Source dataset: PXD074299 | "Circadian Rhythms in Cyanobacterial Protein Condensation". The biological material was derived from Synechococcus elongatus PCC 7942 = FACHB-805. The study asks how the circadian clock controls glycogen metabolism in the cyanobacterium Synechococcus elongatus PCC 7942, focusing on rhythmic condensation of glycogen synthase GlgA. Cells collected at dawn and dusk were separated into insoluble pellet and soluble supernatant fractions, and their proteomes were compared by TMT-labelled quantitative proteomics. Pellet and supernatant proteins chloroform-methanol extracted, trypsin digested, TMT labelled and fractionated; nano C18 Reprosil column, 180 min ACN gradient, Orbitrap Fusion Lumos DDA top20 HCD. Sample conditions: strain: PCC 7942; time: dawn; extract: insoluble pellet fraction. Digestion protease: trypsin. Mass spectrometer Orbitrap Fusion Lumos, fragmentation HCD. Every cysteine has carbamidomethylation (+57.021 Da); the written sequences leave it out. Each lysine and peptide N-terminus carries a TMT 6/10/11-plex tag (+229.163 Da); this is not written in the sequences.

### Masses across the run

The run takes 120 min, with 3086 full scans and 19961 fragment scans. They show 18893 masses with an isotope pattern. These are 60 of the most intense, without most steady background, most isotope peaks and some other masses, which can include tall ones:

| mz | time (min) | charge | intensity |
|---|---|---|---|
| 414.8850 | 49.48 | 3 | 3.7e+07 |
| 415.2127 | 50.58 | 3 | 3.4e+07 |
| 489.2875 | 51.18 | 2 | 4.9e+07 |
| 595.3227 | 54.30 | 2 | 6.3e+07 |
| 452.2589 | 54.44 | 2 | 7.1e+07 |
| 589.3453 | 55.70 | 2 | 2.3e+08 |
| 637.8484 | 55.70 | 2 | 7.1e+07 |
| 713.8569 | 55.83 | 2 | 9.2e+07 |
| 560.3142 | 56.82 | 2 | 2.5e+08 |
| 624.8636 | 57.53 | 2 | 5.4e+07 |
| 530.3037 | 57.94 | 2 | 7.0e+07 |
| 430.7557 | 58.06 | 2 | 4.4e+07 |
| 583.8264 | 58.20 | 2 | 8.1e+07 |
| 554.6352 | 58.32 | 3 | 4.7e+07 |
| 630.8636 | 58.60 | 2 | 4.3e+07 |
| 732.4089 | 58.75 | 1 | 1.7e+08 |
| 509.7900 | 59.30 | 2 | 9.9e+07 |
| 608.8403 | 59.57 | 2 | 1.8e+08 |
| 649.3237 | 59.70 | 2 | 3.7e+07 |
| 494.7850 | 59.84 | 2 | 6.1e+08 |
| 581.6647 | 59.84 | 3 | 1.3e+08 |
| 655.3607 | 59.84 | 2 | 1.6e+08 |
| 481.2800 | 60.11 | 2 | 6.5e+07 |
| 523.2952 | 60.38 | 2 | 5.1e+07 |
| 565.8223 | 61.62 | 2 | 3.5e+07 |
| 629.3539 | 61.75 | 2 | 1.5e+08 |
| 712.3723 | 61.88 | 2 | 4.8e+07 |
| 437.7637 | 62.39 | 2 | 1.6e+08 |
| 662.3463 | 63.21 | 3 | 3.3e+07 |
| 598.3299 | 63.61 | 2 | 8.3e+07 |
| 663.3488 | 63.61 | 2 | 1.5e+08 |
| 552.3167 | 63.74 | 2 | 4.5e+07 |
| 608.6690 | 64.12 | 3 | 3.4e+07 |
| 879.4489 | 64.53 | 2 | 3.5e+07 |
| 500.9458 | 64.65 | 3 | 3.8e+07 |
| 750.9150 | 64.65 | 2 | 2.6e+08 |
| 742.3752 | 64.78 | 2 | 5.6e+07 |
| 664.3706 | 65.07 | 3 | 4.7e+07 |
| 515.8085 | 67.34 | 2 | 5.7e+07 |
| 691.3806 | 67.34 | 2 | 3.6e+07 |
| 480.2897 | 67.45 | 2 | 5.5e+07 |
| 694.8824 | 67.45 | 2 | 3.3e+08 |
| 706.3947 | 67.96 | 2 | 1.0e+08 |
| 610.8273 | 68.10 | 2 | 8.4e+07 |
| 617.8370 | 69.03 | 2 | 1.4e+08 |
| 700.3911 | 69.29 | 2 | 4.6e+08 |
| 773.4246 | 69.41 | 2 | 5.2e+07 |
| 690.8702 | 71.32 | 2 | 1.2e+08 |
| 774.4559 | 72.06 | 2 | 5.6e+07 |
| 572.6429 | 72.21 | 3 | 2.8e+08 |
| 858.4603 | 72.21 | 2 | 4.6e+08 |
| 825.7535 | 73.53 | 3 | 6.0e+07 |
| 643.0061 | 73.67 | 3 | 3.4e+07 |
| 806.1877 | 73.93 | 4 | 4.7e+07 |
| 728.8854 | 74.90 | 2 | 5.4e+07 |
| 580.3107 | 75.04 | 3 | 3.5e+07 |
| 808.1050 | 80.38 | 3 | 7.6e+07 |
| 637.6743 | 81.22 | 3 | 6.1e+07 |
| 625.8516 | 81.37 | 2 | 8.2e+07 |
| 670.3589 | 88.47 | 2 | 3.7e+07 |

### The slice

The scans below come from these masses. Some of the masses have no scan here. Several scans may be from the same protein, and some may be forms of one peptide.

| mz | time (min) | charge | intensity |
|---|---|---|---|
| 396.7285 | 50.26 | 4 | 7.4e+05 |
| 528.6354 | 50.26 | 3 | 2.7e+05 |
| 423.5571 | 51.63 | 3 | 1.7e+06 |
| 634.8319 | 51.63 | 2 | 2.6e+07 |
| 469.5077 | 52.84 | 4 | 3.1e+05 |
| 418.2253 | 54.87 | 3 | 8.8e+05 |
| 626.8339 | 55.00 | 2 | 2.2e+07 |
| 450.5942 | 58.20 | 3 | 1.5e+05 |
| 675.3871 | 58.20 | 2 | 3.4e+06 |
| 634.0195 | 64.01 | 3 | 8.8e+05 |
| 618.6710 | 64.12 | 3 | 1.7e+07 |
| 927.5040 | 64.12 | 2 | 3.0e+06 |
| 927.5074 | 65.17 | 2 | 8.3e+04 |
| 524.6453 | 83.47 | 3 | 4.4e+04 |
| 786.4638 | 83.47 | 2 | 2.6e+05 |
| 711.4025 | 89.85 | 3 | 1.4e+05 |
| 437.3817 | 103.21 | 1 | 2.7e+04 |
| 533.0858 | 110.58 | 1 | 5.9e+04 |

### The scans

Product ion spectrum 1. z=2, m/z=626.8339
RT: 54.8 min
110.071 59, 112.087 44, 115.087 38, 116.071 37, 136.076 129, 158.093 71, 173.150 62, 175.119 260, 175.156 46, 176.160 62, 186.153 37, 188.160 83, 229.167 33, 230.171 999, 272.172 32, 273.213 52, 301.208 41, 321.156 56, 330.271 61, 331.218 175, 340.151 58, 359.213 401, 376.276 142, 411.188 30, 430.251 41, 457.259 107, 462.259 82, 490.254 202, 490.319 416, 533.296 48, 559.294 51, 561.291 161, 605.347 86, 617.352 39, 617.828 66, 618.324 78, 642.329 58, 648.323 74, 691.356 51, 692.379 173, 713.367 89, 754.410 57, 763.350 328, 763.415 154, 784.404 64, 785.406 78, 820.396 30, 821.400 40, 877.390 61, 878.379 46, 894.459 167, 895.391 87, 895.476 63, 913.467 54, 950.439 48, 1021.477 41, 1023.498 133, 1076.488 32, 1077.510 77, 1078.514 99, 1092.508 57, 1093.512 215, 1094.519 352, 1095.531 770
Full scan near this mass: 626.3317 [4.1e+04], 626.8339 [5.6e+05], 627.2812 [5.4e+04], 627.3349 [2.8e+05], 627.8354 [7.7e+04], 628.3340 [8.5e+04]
Plausible peptides: {"EMASDNK": "almost certain, 99%"}
Annotated peaks: 230.17 cleaved tag | 490.32 y(2) | 359.21 b(1) | 763.35 b(5) | 490.25 b(2) | 331.22 a(1) | 692.38 y(4) | 894.46 y(6) | 561.29 b(3) | 763.42 y(5) | 376.28 y(1) | 605.35 y(3) | 462.26 a(2) | 618.32 precursor-17^2+ | 648.32 b(4) | 617.83 precursor-18^2+ | 895.48 y(6) isotope | 877.39 b(6) | 533.30 a(3) | 878.38 b(6) isotope

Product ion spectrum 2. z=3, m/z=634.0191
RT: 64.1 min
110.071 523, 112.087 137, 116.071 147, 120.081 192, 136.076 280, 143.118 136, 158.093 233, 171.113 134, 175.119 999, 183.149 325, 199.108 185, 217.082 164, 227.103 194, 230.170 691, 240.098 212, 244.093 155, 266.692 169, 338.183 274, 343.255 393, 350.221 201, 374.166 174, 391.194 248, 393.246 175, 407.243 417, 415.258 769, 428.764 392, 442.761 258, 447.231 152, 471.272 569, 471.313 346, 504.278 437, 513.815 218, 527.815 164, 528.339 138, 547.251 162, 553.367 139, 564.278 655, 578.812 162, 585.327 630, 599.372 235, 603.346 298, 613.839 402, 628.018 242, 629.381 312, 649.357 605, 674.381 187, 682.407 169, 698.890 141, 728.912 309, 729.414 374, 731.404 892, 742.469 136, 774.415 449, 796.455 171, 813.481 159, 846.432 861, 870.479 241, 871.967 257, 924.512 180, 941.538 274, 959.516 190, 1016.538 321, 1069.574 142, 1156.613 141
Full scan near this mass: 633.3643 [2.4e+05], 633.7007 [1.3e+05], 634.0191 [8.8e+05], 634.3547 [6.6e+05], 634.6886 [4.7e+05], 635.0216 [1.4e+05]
Plausible peptides: {"RIAENAGLN[Deamidated]GAVISER": "almost certain, 99%"}
Annotated peaks: 175.12 y(1) | 731.40 y(7) | 846.43 y(8) | 230.17 cleaved tag | 585.33 b(9)^2+ | 649.36 b(11)^2+ | 471.27 b(7)^2+ | 504.28 y(4) | 407.24 b(5)^2+ | 613.84 b(10)^2+ | 1016.54 y(10) | 603.35 y(5) | 941.54 b(7) | 442.76 b(6)^2+ | 391.19 y(3) | 628.02 precursor-18^3+ | 158.09 y(1)-17 | 350.22 b(4)^2+ | 959.52 y(9) | 674.38 y(6) | 924.51 b(7)-17 | 374.17 y(3)-17 | 796.46 b(5)-17 | 682.41 b(4)-17 | 217.08 internal-SE | 527.82 b(8)^2+ | 813.48 b(5) | 244.09 internal-EN | 698.89 b(12)^2+ | 553.37 b(3)-17 | 112.09 imm. R-17 | 143.12 internal-GL-28 | 171.11 internal-GL

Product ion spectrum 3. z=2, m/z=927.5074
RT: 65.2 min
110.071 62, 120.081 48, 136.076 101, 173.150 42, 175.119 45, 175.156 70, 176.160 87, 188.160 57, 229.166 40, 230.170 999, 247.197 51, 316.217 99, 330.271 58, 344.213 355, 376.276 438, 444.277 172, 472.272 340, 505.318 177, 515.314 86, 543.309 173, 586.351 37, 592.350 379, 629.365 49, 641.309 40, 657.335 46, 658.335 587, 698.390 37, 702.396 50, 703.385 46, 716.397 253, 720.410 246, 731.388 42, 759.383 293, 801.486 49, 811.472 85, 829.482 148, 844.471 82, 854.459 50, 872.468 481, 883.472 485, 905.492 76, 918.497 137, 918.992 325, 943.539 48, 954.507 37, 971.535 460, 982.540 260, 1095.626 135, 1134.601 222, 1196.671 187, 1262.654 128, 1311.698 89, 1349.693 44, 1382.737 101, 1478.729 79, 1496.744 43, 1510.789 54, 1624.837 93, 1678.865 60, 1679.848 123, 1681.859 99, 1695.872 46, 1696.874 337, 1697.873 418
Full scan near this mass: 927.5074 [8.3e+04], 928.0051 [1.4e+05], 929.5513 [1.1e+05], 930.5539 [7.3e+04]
Plausible peptides: {"NQADTLVYQSEK": "almost certain, 99%"}
Annotated peaks: 230.17 cleaved tag | 658.34 b(4) | 883.47 y(5) | 872.47 b(6) | 971.54 b(7) | 376.28 y(1) | 592.35 y(3) | 344.21 b(1) | 472.27 b(2) | 918.99 precursor-17^2+ | 759.38 b(5) | 982.54 y(6) | 720.41 y(4) | 1134.60 b(8) | 1196.67 y(8) | 505.32 y(2) | 543.31 b(3) | 444.28 a(2) | 918.50 precursor-18^2+ | 1095.63 y(7) | 1262.65 b(9) | 136.08 imm. Y | 1382.74 y(10) | 316.22 a(1) | 1311.70 y(9) | 515.31 a(3) | 844.47 a(6) | 1478.73 b(11) | 1510.79 y(11) | 702.40 y(4)-18 | 854.46 b(6)-18 | 943.54 a(7) | 703.39 y(4)-17 | 1349.69 b(10) | 731.39 a(5) | 641.31 b(4)-17 | 954.51 b(7)-17

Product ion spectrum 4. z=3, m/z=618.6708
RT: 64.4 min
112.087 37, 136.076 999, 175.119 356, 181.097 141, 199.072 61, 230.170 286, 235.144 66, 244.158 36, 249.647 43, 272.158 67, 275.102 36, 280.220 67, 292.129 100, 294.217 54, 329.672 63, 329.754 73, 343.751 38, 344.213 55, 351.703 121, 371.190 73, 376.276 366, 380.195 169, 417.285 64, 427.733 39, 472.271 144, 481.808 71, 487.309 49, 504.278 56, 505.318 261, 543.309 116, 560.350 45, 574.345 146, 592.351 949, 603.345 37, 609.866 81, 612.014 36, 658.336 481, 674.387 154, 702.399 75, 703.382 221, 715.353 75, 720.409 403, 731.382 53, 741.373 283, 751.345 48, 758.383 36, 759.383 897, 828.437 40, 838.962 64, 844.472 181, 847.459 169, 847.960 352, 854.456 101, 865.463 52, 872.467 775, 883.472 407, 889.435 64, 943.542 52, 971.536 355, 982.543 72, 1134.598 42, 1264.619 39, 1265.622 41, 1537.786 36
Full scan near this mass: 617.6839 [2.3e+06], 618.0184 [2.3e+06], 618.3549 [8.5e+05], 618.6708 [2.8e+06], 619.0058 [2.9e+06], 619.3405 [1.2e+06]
The same neutral mass as scan 3, in a different charge state. Recurring here: that scan's b(7), b(8), y(1), y(2), y(3), y(4), y(5) and y(6).
Plausible peptides: {"NQADTLVYQSEK": "almost certain, 99%"}
Annotated peaks: 136.08 imm. Y | 592.35 y(3) | 759.38 b(5) | 872.47 b(6) | 658.34 b(4) | 883.47 y(5) | 720.41 y(4) | 376.28 y(1) | 971.54 b(7) | 230.17 cleaved tag | 741.37 b(5)-18 | 505.32 y(2) | 703.38 y(4)-17 | 844.47 a(6) | 574.35 y(3)-18 | 472.27 b(2) | 351.70 y(4)-18^2+ | 543.31 b(3) | 854.46 b(6)-18 | 292.13 internal-YQ | 702.40 y(4)-18 | 982.54 y(6) | 504.28 internal-LVYQ | 344.21 b(1) | 731.38 a(5) | 865.46 y(5)-18 | 943.54 a(7) | 487.31 y(2)-18 | 1134.60 b(8) | 244.16 y(2)-18^2+

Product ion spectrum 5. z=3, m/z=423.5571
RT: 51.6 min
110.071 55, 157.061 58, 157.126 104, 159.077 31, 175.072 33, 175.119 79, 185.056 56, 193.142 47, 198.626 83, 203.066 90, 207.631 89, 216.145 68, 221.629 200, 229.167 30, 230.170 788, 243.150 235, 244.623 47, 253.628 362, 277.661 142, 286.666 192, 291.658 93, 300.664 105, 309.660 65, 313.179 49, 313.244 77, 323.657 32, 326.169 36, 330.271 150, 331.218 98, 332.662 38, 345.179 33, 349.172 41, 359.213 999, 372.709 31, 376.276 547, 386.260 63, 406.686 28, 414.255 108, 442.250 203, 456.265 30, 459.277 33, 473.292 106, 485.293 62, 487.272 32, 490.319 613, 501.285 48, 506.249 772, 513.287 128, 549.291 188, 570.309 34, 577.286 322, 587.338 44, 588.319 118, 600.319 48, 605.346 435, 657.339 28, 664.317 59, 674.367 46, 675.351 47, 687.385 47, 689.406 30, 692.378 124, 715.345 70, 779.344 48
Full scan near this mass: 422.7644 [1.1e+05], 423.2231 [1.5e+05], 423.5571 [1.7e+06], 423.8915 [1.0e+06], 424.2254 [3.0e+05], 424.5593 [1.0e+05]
Compared with scan 1, the neutral mass is about 16.00 Da heavier. Shared peaks include scan 1's b(1), y(1), y(2), y(3) and y(4). Moved by the same mass: that scan's b(2) to 506.25, b(3) to 577.29, b(4) to 664.32, b(5) to 779.34.
Plausible peptides: {"EM[Oxidation]ASDNK": "almost certain, 99%"}
Annotated peaks: 359.21 b(1) | 230.17 cleaved tag | 506.25 b(2) | 490.32 y(2) | 376.28 y(1) | 605.35 y(3) | 577.29 b(3) | 442.25 b(2)-64 | 549.29 a(3) | 513.29 b(3)-64 | 692.38 y(4) | 588.32 y(3)-17 | 473.29 y(2)-17 | 331.22 a(1) | 203.07 internal-SD | 715.35 b(5)-64 | 664.32 b(4) | 185.06 internal-SD-18 | 600.32 b(4)-64 | 779.34 b(5) | 675.35 y(4)-17 | 674.37 y(4)-18 | 587.34 y(3)-18 | 175.07 internal-SD-28 | 159.08 internal-AS

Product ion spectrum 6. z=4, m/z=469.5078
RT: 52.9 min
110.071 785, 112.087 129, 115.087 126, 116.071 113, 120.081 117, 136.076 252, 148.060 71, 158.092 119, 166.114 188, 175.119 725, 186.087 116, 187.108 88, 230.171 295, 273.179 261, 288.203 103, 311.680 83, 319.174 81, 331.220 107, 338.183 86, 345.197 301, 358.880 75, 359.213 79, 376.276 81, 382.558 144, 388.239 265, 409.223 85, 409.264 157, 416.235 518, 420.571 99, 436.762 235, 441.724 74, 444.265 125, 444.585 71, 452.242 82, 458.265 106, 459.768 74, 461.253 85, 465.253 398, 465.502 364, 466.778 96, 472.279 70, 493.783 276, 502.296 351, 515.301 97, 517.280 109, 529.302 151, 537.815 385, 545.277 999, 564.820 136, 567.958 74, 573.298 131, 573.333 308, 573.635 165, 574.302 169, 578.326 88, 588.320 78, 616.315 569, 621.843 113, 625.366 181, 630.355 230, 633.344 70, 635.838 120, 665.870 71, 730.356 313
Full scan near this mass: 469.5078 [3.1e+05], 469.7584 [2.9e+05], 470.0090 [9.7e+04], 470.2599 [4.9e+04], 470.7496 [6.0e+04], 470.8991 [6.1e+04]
Plausible peptides: {"DAEANAAADKERR": "almost certain, 99%"}
Annotated peaks: 545.28 b(3) | 175.12 y(1) | 616.32 b(4) | 416.24 b(2) | 465.25 precursor-17^4+ | 537.82 y(7)^2+ | 465.50 precursor-17^4+ isotope | 502.30 y(6)^2+ | 730.36 b(5) | 573.33 y(8)^2+ | 345.20 b(1) | 230.17 cleaved tag | 493.78 y(6)-17^2+ | 388.24 a(2) | 273.18 y(4)^3+ | 630.36 y(9)^2+ | 166.11 y(2)^2+ | 409.26 y(4)^2+ | 529.30 y(7)-17^2+ | 382.56 y(8)^3+ | 564.82 y(8)-17^2+ | 112.09 imm. R-17 | 158.09 y(1)-17 | 186.09 internal-AN | 621.84 y(9)-17^2+ | 517.28 a(3) | 331.22 y(2) | 458.27 y(5)-17^2+ | 420.57 y(9)^3+ | 466.78 y(5)^2+ | 359.21 y(7)^3+ isotope | 588.32 a(4) | 358.88 y(7)^3+ | 665.87 y(10)^2+

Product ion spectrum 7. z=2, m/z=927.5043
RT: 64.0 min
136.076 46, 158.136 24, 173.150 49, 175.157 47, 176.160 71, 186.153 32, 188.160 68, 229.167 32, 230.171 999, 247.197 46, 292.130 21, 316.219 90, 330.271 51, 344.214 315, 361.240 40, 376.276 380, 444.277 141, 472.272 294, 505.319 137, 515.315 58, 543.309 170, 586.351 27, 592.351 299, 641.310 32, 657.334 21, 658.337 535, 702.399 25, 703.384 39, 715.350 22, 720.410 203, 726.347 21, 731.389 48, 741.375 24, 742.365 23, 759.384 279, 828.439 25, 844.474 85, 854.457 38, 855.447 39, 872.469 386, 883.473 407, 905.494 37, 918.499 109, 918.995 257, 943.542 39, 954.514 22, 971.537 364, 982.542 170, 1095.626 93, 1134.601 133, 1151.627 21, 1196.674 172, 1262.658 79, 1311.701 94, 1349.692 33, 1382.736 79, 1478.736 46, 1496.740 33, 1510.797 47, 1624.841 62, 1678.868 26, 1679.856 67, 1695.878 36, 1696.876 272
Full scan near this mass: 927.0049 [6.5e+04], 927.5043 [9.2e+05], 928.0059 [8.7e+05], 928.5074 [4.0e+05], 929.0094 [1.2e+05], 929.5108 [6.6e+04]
Same neutral mass as scan 4, at another charge and at about the same time. Shared peaks include scan 4's b(7), b(8), y(1), y(2), y(3), y(4), y(5) and y(6).
Plausible peptides: {"NQADTLVYQSEK": "almost certain, 99%"}
Annotated peaks: 230.17 cleaved tag | 658.34 b(4) | 883.47 y(5) | 872.47 b(6) | 376.28 y(1) | 971.54 b(7) | 344.21 b(1) | 592.35 y(3) | 472.27 b(2) | 759.38 b(5) | 919.00 precursor-17^2+ | 720.41 y(4) | 1196.67 y(8) | 543.31 b(3) | 982.54 y(6) | 444.28 a(2) | 505.32 y(2) | 1134.60 b(8) | 918.50 precursor-18^2+ | 1311.70 y(9) | 1095.63 y(7) | 316.22 a(1) | 844.47 a(6) | 1262.66 b(9) | 1382.74 y(10) | 515.32 a(3) | 731.39 a(5) | 1510.80 y(11) | 1478.74 b(11) | 136.08 imm. Y | 703.38 y(4)-17 | 943.54 a(7) | 855.45 b(6)-17 | 854.46 b(6)-18 | 1349.69 b(10) | 641.31 b(4)-17 | 702.40 y(4)-18 | 741.38 b(5)-18 | 742.37 b(5)-18 isotope | 954.51 b(7)-17 | 292.13 internal-YQ

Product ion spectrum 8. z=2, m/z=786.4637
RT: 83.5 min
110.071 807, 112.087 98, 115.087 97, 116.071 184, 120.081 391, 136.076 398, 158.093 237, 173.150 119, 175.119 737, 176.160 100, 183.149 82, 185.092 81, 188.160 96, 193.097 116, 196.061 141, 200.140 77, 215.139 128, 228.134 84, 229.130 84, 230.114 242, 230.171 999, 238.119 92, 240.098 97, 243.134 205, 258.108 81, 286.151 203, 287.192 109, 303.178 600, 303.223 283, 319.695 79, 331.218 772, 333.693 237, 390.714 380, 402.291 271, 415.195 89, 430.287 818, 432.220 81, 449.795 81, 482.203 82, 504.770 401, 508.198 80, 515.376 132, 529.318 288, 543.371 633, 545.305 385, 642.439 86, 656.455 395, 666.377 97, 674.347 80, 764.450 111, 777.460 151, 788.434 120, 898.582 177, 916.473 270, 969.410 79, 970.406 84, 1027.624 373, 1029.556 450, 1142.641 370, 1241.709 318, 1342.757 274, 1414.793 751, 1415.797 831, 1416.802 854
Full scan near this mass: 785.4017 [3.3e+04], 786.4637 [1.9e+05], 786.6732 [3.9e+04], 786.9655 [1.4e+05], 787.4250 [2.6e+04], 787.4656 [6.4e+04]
Plausible peptides: {"TVILEIELEGAR": "almost certain, 99%"}
Annotated peaks: 230.17 cleaved tag | 430.29 b(2) | 331.22 b(1) | 175.12 y(1) | 543.37 b(3) | 303.18 y(3) | 1029.56 y(9) | 656.46 b(4) | 545.31 y(5) | 1027.62 b(7) | 1142.64 y(10) | 1241.71 y(11) | 303.22 a(1) | 402.29 a(2) | 916.47 y(8) | 158.09 y(1)-17 | 243.13 internal-LE | 286.15 y(3)-17 | 898.58 b(6) | 777.46 precursor-18^2+ | 515.38 a(3) | 215.14 internal-LE-28 | 112.09 imm. R-17 | 240.10 internal-EGA-18 | 415.20 y(4)-17 | 229.13 y(2)-17 | 432.22 y(4) | 258.11 internal-EGA | 674.35 y(6)

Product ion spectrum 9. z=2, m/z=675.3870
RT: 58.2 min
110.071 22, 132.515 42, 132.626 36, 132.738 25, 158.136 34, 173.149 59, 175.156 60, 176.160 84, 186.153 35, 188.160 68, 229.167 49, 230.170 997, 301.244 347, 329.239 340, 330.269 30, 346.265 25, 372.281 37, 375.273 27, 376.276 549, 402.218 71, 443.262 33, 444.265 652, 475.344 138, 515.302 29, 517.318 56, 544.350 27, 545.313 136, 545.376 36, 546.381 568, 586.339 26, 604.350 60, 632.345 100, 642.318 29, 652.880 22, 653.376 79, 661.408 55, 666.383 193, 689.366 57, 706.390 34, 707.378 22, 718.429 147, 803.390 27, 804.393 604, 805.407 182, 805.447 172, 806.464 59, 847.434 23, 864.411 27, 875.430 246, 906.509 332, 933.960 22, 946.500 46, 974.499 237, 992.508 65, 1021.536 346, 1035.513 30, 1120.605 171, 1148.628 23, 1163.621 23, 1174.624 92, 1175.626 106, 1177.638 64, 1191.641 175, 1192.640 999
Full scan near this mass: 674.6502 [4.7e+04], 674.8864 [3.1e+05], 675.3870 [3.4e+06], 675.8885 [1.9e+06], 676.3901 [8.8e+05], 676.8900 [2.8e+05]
Plausible peptides: {"VDTSGN[Deamidated]AVK": "almost certain, 99%"}
Annotated peaks: 230.17 cleaved tag | 444.27 b(2) | 804.39 b(6) | 546.38 y(3) | 376.28 y(1) | 301.24 a(1) | 1021.54 y(8) | 329.24 b(1) | 906.51 y(7) | 875.43 b(7) | 974.50 b(8) | 666.38 precursor-18^2+ | 805.41 b(6) isotope | 718.43 y(5) | 475.34 y(2) | 545.31 b(3) | 632.35 b(4) | 604.35 a(4) | 689.37 b(5) | 517.32 a(3) | 661.41 y(4) | 946.50 a(8) | 847.43 a(7)

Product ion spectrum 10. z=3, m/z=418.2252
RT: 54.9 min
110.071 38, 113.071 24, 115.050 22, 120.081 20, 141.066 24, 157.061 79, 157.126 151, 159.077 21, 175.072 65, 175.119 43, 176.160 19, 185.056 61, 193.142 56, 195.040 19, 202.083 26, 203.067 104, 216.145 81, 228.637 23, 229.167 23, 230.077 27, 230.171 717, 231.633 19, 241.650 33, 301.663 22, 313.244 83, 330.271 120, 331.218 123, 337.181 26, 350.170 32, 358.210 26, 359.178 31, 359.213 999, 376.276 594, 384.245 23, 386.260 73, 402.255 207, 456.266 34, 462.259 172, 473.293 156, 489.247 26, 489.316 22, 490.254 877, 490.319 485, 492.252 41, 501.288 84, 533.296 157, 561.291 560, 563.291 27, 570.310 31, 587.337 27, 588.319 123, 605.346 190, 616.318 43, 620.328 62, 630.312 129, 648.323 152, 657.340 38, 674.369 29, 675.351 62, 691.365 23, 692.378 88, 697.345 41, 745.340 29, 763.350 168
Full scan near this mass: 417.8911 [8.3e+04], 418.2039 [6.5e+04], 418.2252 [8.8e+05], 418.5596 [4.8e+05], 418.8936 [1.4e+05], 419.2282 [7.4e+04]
Same neutral mass as scan 1, at another charge and at about the same time. Shared peaks include scan 1's b(2), b(3), b(4), b(5), y(1), y(2), y(3) and y(4).
Plausible peptides: {"EMASDNK": "almost certain, 99%"}
Annotated peaks: 359.21 b(1) | 490.25 b(2) | 230.17 cleaved tag | 376.28 y(1) | 561.29 b(3) | 490.32 y(2) | 605.35 y(3) | 462.26 a(2) | 763.35 b(5) | 533.30 a(3) | 473.29 y(2)-17 | 648.32 b(4) | 630.31 b(4)-18 | 331.22 a(1) | 588.32 y(3)-17 | 203.07 internal-SD | 692.38 y(4) | 175.07 internal-SD-28 | 620.33 a(4) | 675.35 y(4)-17 | 185.06 internal-SD-18 | 745.34 b(5)-18 | 674.37 y(4)-18 | 587.34 y(3)-18 | 230.08 internal-DN | 202.08 internal-DN-28 | 141.07 internal-AS-18 | 159.08 internal-AS

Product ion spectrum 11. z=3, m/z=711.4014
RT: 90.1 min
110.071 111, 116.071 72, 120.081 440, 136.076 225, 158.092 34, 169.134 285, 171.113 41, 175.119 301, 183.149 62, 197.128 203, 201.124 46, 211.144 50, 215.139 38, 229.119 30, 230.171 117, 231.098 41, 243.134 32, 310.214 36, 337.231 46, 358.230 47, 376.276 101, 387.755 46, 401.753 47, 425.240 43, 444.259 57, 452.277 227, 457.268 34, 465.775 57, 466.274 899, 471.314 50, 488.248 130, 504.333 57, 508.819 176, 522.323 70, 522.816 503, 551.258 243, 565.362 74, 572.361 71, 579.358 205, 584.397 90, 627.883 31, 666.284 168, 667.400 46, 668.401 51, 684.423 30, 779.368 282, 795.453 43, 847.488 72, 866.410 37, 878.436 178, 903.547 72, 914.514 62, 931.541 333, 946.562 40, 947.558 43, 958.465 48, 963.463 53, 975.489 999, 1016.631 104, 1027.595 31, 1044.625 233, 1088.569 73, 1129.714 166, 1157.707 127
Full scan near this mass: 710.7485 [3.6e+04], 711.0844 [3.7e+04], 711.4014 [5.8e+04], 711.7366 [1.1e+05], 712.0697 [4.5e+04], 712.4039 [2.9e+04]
Plausible peptides: {"RTTITELLPVIDNFDR": "almost certain, 99%"}
Annotated peaks: 975.49 y(8) | 466.27 b(6)^2+ | 522.82 b(7)^2+ | 120.08 imm. F | 931.54 b(6) | 175.12 y(1) | 169.13 internal-PV-28 | 779.37 y(6) | 551.26 y(4) | 1044.63 b(7) | 579.36 b(8)^2+ | 197.13 internal-PV | 878.44 y(7) | 666.28 y(5) | 1129.71 a(8) | 488.25 y(8)^2+ | 1157.71 b(8) | 230.17 cleaved tag | 1016.63 a(7) | 1088.57 y(9) | 903.55 a(6) | 183.15 internal-LP-28 | 914.51 b(6)-17 | 211.14 internal-LP | 958.47 y(8)-17 | 401.75 b(5)^2+ | 201.12 internal-ID-28 | 425.24 internal-PVID | 231.10 internal-TE | 215.14 internal-TI | 310.21 internal-LPV | 457.27 b(6)-18^2+ | 158.09 y(1)-17 | 243.13 internal-EL | 1027.60 b(7)-17 | 627.88 b(9)^2+ | 684.42 b(4)-17 | 229.12 internal-ID

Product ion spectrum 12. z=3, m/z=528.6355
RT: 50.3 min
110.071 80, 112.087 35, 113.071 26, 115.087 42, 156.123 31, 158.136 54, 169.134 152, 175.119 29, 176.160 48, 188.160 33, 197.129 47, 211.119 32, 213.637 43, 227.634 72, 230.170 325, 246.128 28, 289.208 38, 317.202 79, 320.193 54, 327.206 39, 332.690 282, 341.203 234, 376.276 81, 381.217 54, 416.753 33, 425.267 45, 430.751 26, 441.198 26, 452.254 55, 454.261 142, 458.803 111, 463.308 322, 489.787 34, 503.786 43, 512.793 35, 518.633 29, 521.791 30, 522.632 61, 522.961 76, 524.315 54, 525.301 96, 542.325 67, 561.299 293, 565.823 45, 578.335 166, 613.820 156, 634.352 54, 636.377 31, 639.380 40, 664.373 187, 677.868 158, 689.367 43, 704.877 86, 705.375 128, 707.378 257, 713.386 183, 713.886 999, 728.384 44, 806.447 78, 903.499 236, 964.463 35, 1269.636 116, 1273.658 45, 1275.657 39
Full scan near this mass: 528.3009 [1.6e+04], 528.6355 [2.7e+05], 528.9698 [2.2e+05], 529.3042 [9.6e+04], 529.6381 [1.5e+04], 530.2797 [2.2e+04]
Plausible peptides: {"SHARPVEDSK": "almost certain, 99%"}
Annotated peaks: 230.17 cleaved tag | 463.31 y(2) | 561.30 b(8)^2+ | 332.69 b(4)-17^2+ | 707.38 y(4) | 903.50 y(6) | 341.20 b(4)^2+ | 664.37 b(4)-17 | 578.34 y(3) | 169.13 internal-PV-28 | 454.26 b(2) | 525.30 b(3) | 376.28 y(1) | 110.07 imm. H | 317.20 b(1) | 806.45 y(5) | 522.96 precursor-17^3+ | 227.63 b(2)^2+ | 522.63 precursor-18^3+ | 452.25 y(6)^2+ | 381.22 b(5)-17^2+ | 634.35 y(9)^2+ | 197.13 internal-PV | 565.82 y(8)^2+ | 503.79 b(7)^2+ | 689.37 y(4)-18 | 289.21 a(1) | 112.09 imm. R-17 | 521.79 y(7)-17^2+ | 441.20 internal-PVED | 430.75 b(6)-17^2+

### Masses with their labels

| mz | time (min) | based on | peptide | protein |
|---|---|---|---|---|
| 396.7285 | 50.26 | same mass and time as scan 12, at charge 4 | SHARPVEDSK | groEL |
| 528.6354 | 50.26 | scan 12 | SHARPVEDSK | groEL |
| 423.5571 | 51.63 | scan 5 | EM[Oxidation]ASDNK | dnaK2 |
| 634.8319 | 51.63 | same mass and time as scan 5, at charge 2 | EM[Oxidation]ASDNK | dnaK2 |
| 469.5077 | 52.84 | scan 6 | DAEANAAADKERR | dnaK2 |
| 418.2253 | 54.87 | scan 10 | EMASDNK | dnaK2 |
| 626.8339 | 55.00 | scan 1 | EMASDNK | dnaK2 |
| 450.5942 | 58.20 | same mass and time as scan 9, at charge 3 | VDTSGN[Deamidated]AVK | dnaK2 |
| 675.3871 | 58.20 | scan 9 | VDTSGN[Deamidated]AVK | dnaK2 |
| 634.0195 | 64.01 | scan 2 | RIAENAGLN[Deamidated]GAVISER | groEL |
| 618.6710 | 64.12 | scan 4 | NQADTLVYQSEK | dnaK2 |
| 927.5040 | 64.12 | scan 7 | NQADTLVYQSEK | dnaK2 |
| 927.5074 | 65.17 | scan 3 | NQADTLVYQSEK | dnaK2 |
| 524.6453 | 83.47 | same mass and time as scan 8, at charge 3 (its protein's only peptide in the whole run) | TVILEIELEGAR | gmk (rests on one peptide) |
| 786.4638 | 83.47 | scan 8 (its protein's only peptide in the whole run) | TVILEIELEGAR | gmk (rests on one peptide) |
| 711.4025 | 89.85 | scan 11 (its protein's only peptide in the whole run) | RTTITELLPVIDNFDR | grpE (rests on one peptide) |
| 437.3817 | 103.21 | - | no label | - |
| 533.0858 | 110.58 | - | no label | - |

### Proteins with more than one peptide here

- Scans 1, 3, 4, 5, 6, 7, 9 and 10: 4 peptides of Chaperone protein dnaK2 (dnaK2, P50021). These scans cover residues 91-99, 440-446, 512-524 and 531-542 of its 634 residues.
- Scans 2 and 12: 2 peptides of Chaperonin GroEL (groEL, P22879). These scans cover residues 132-141 and 453-468 of its 544 residues.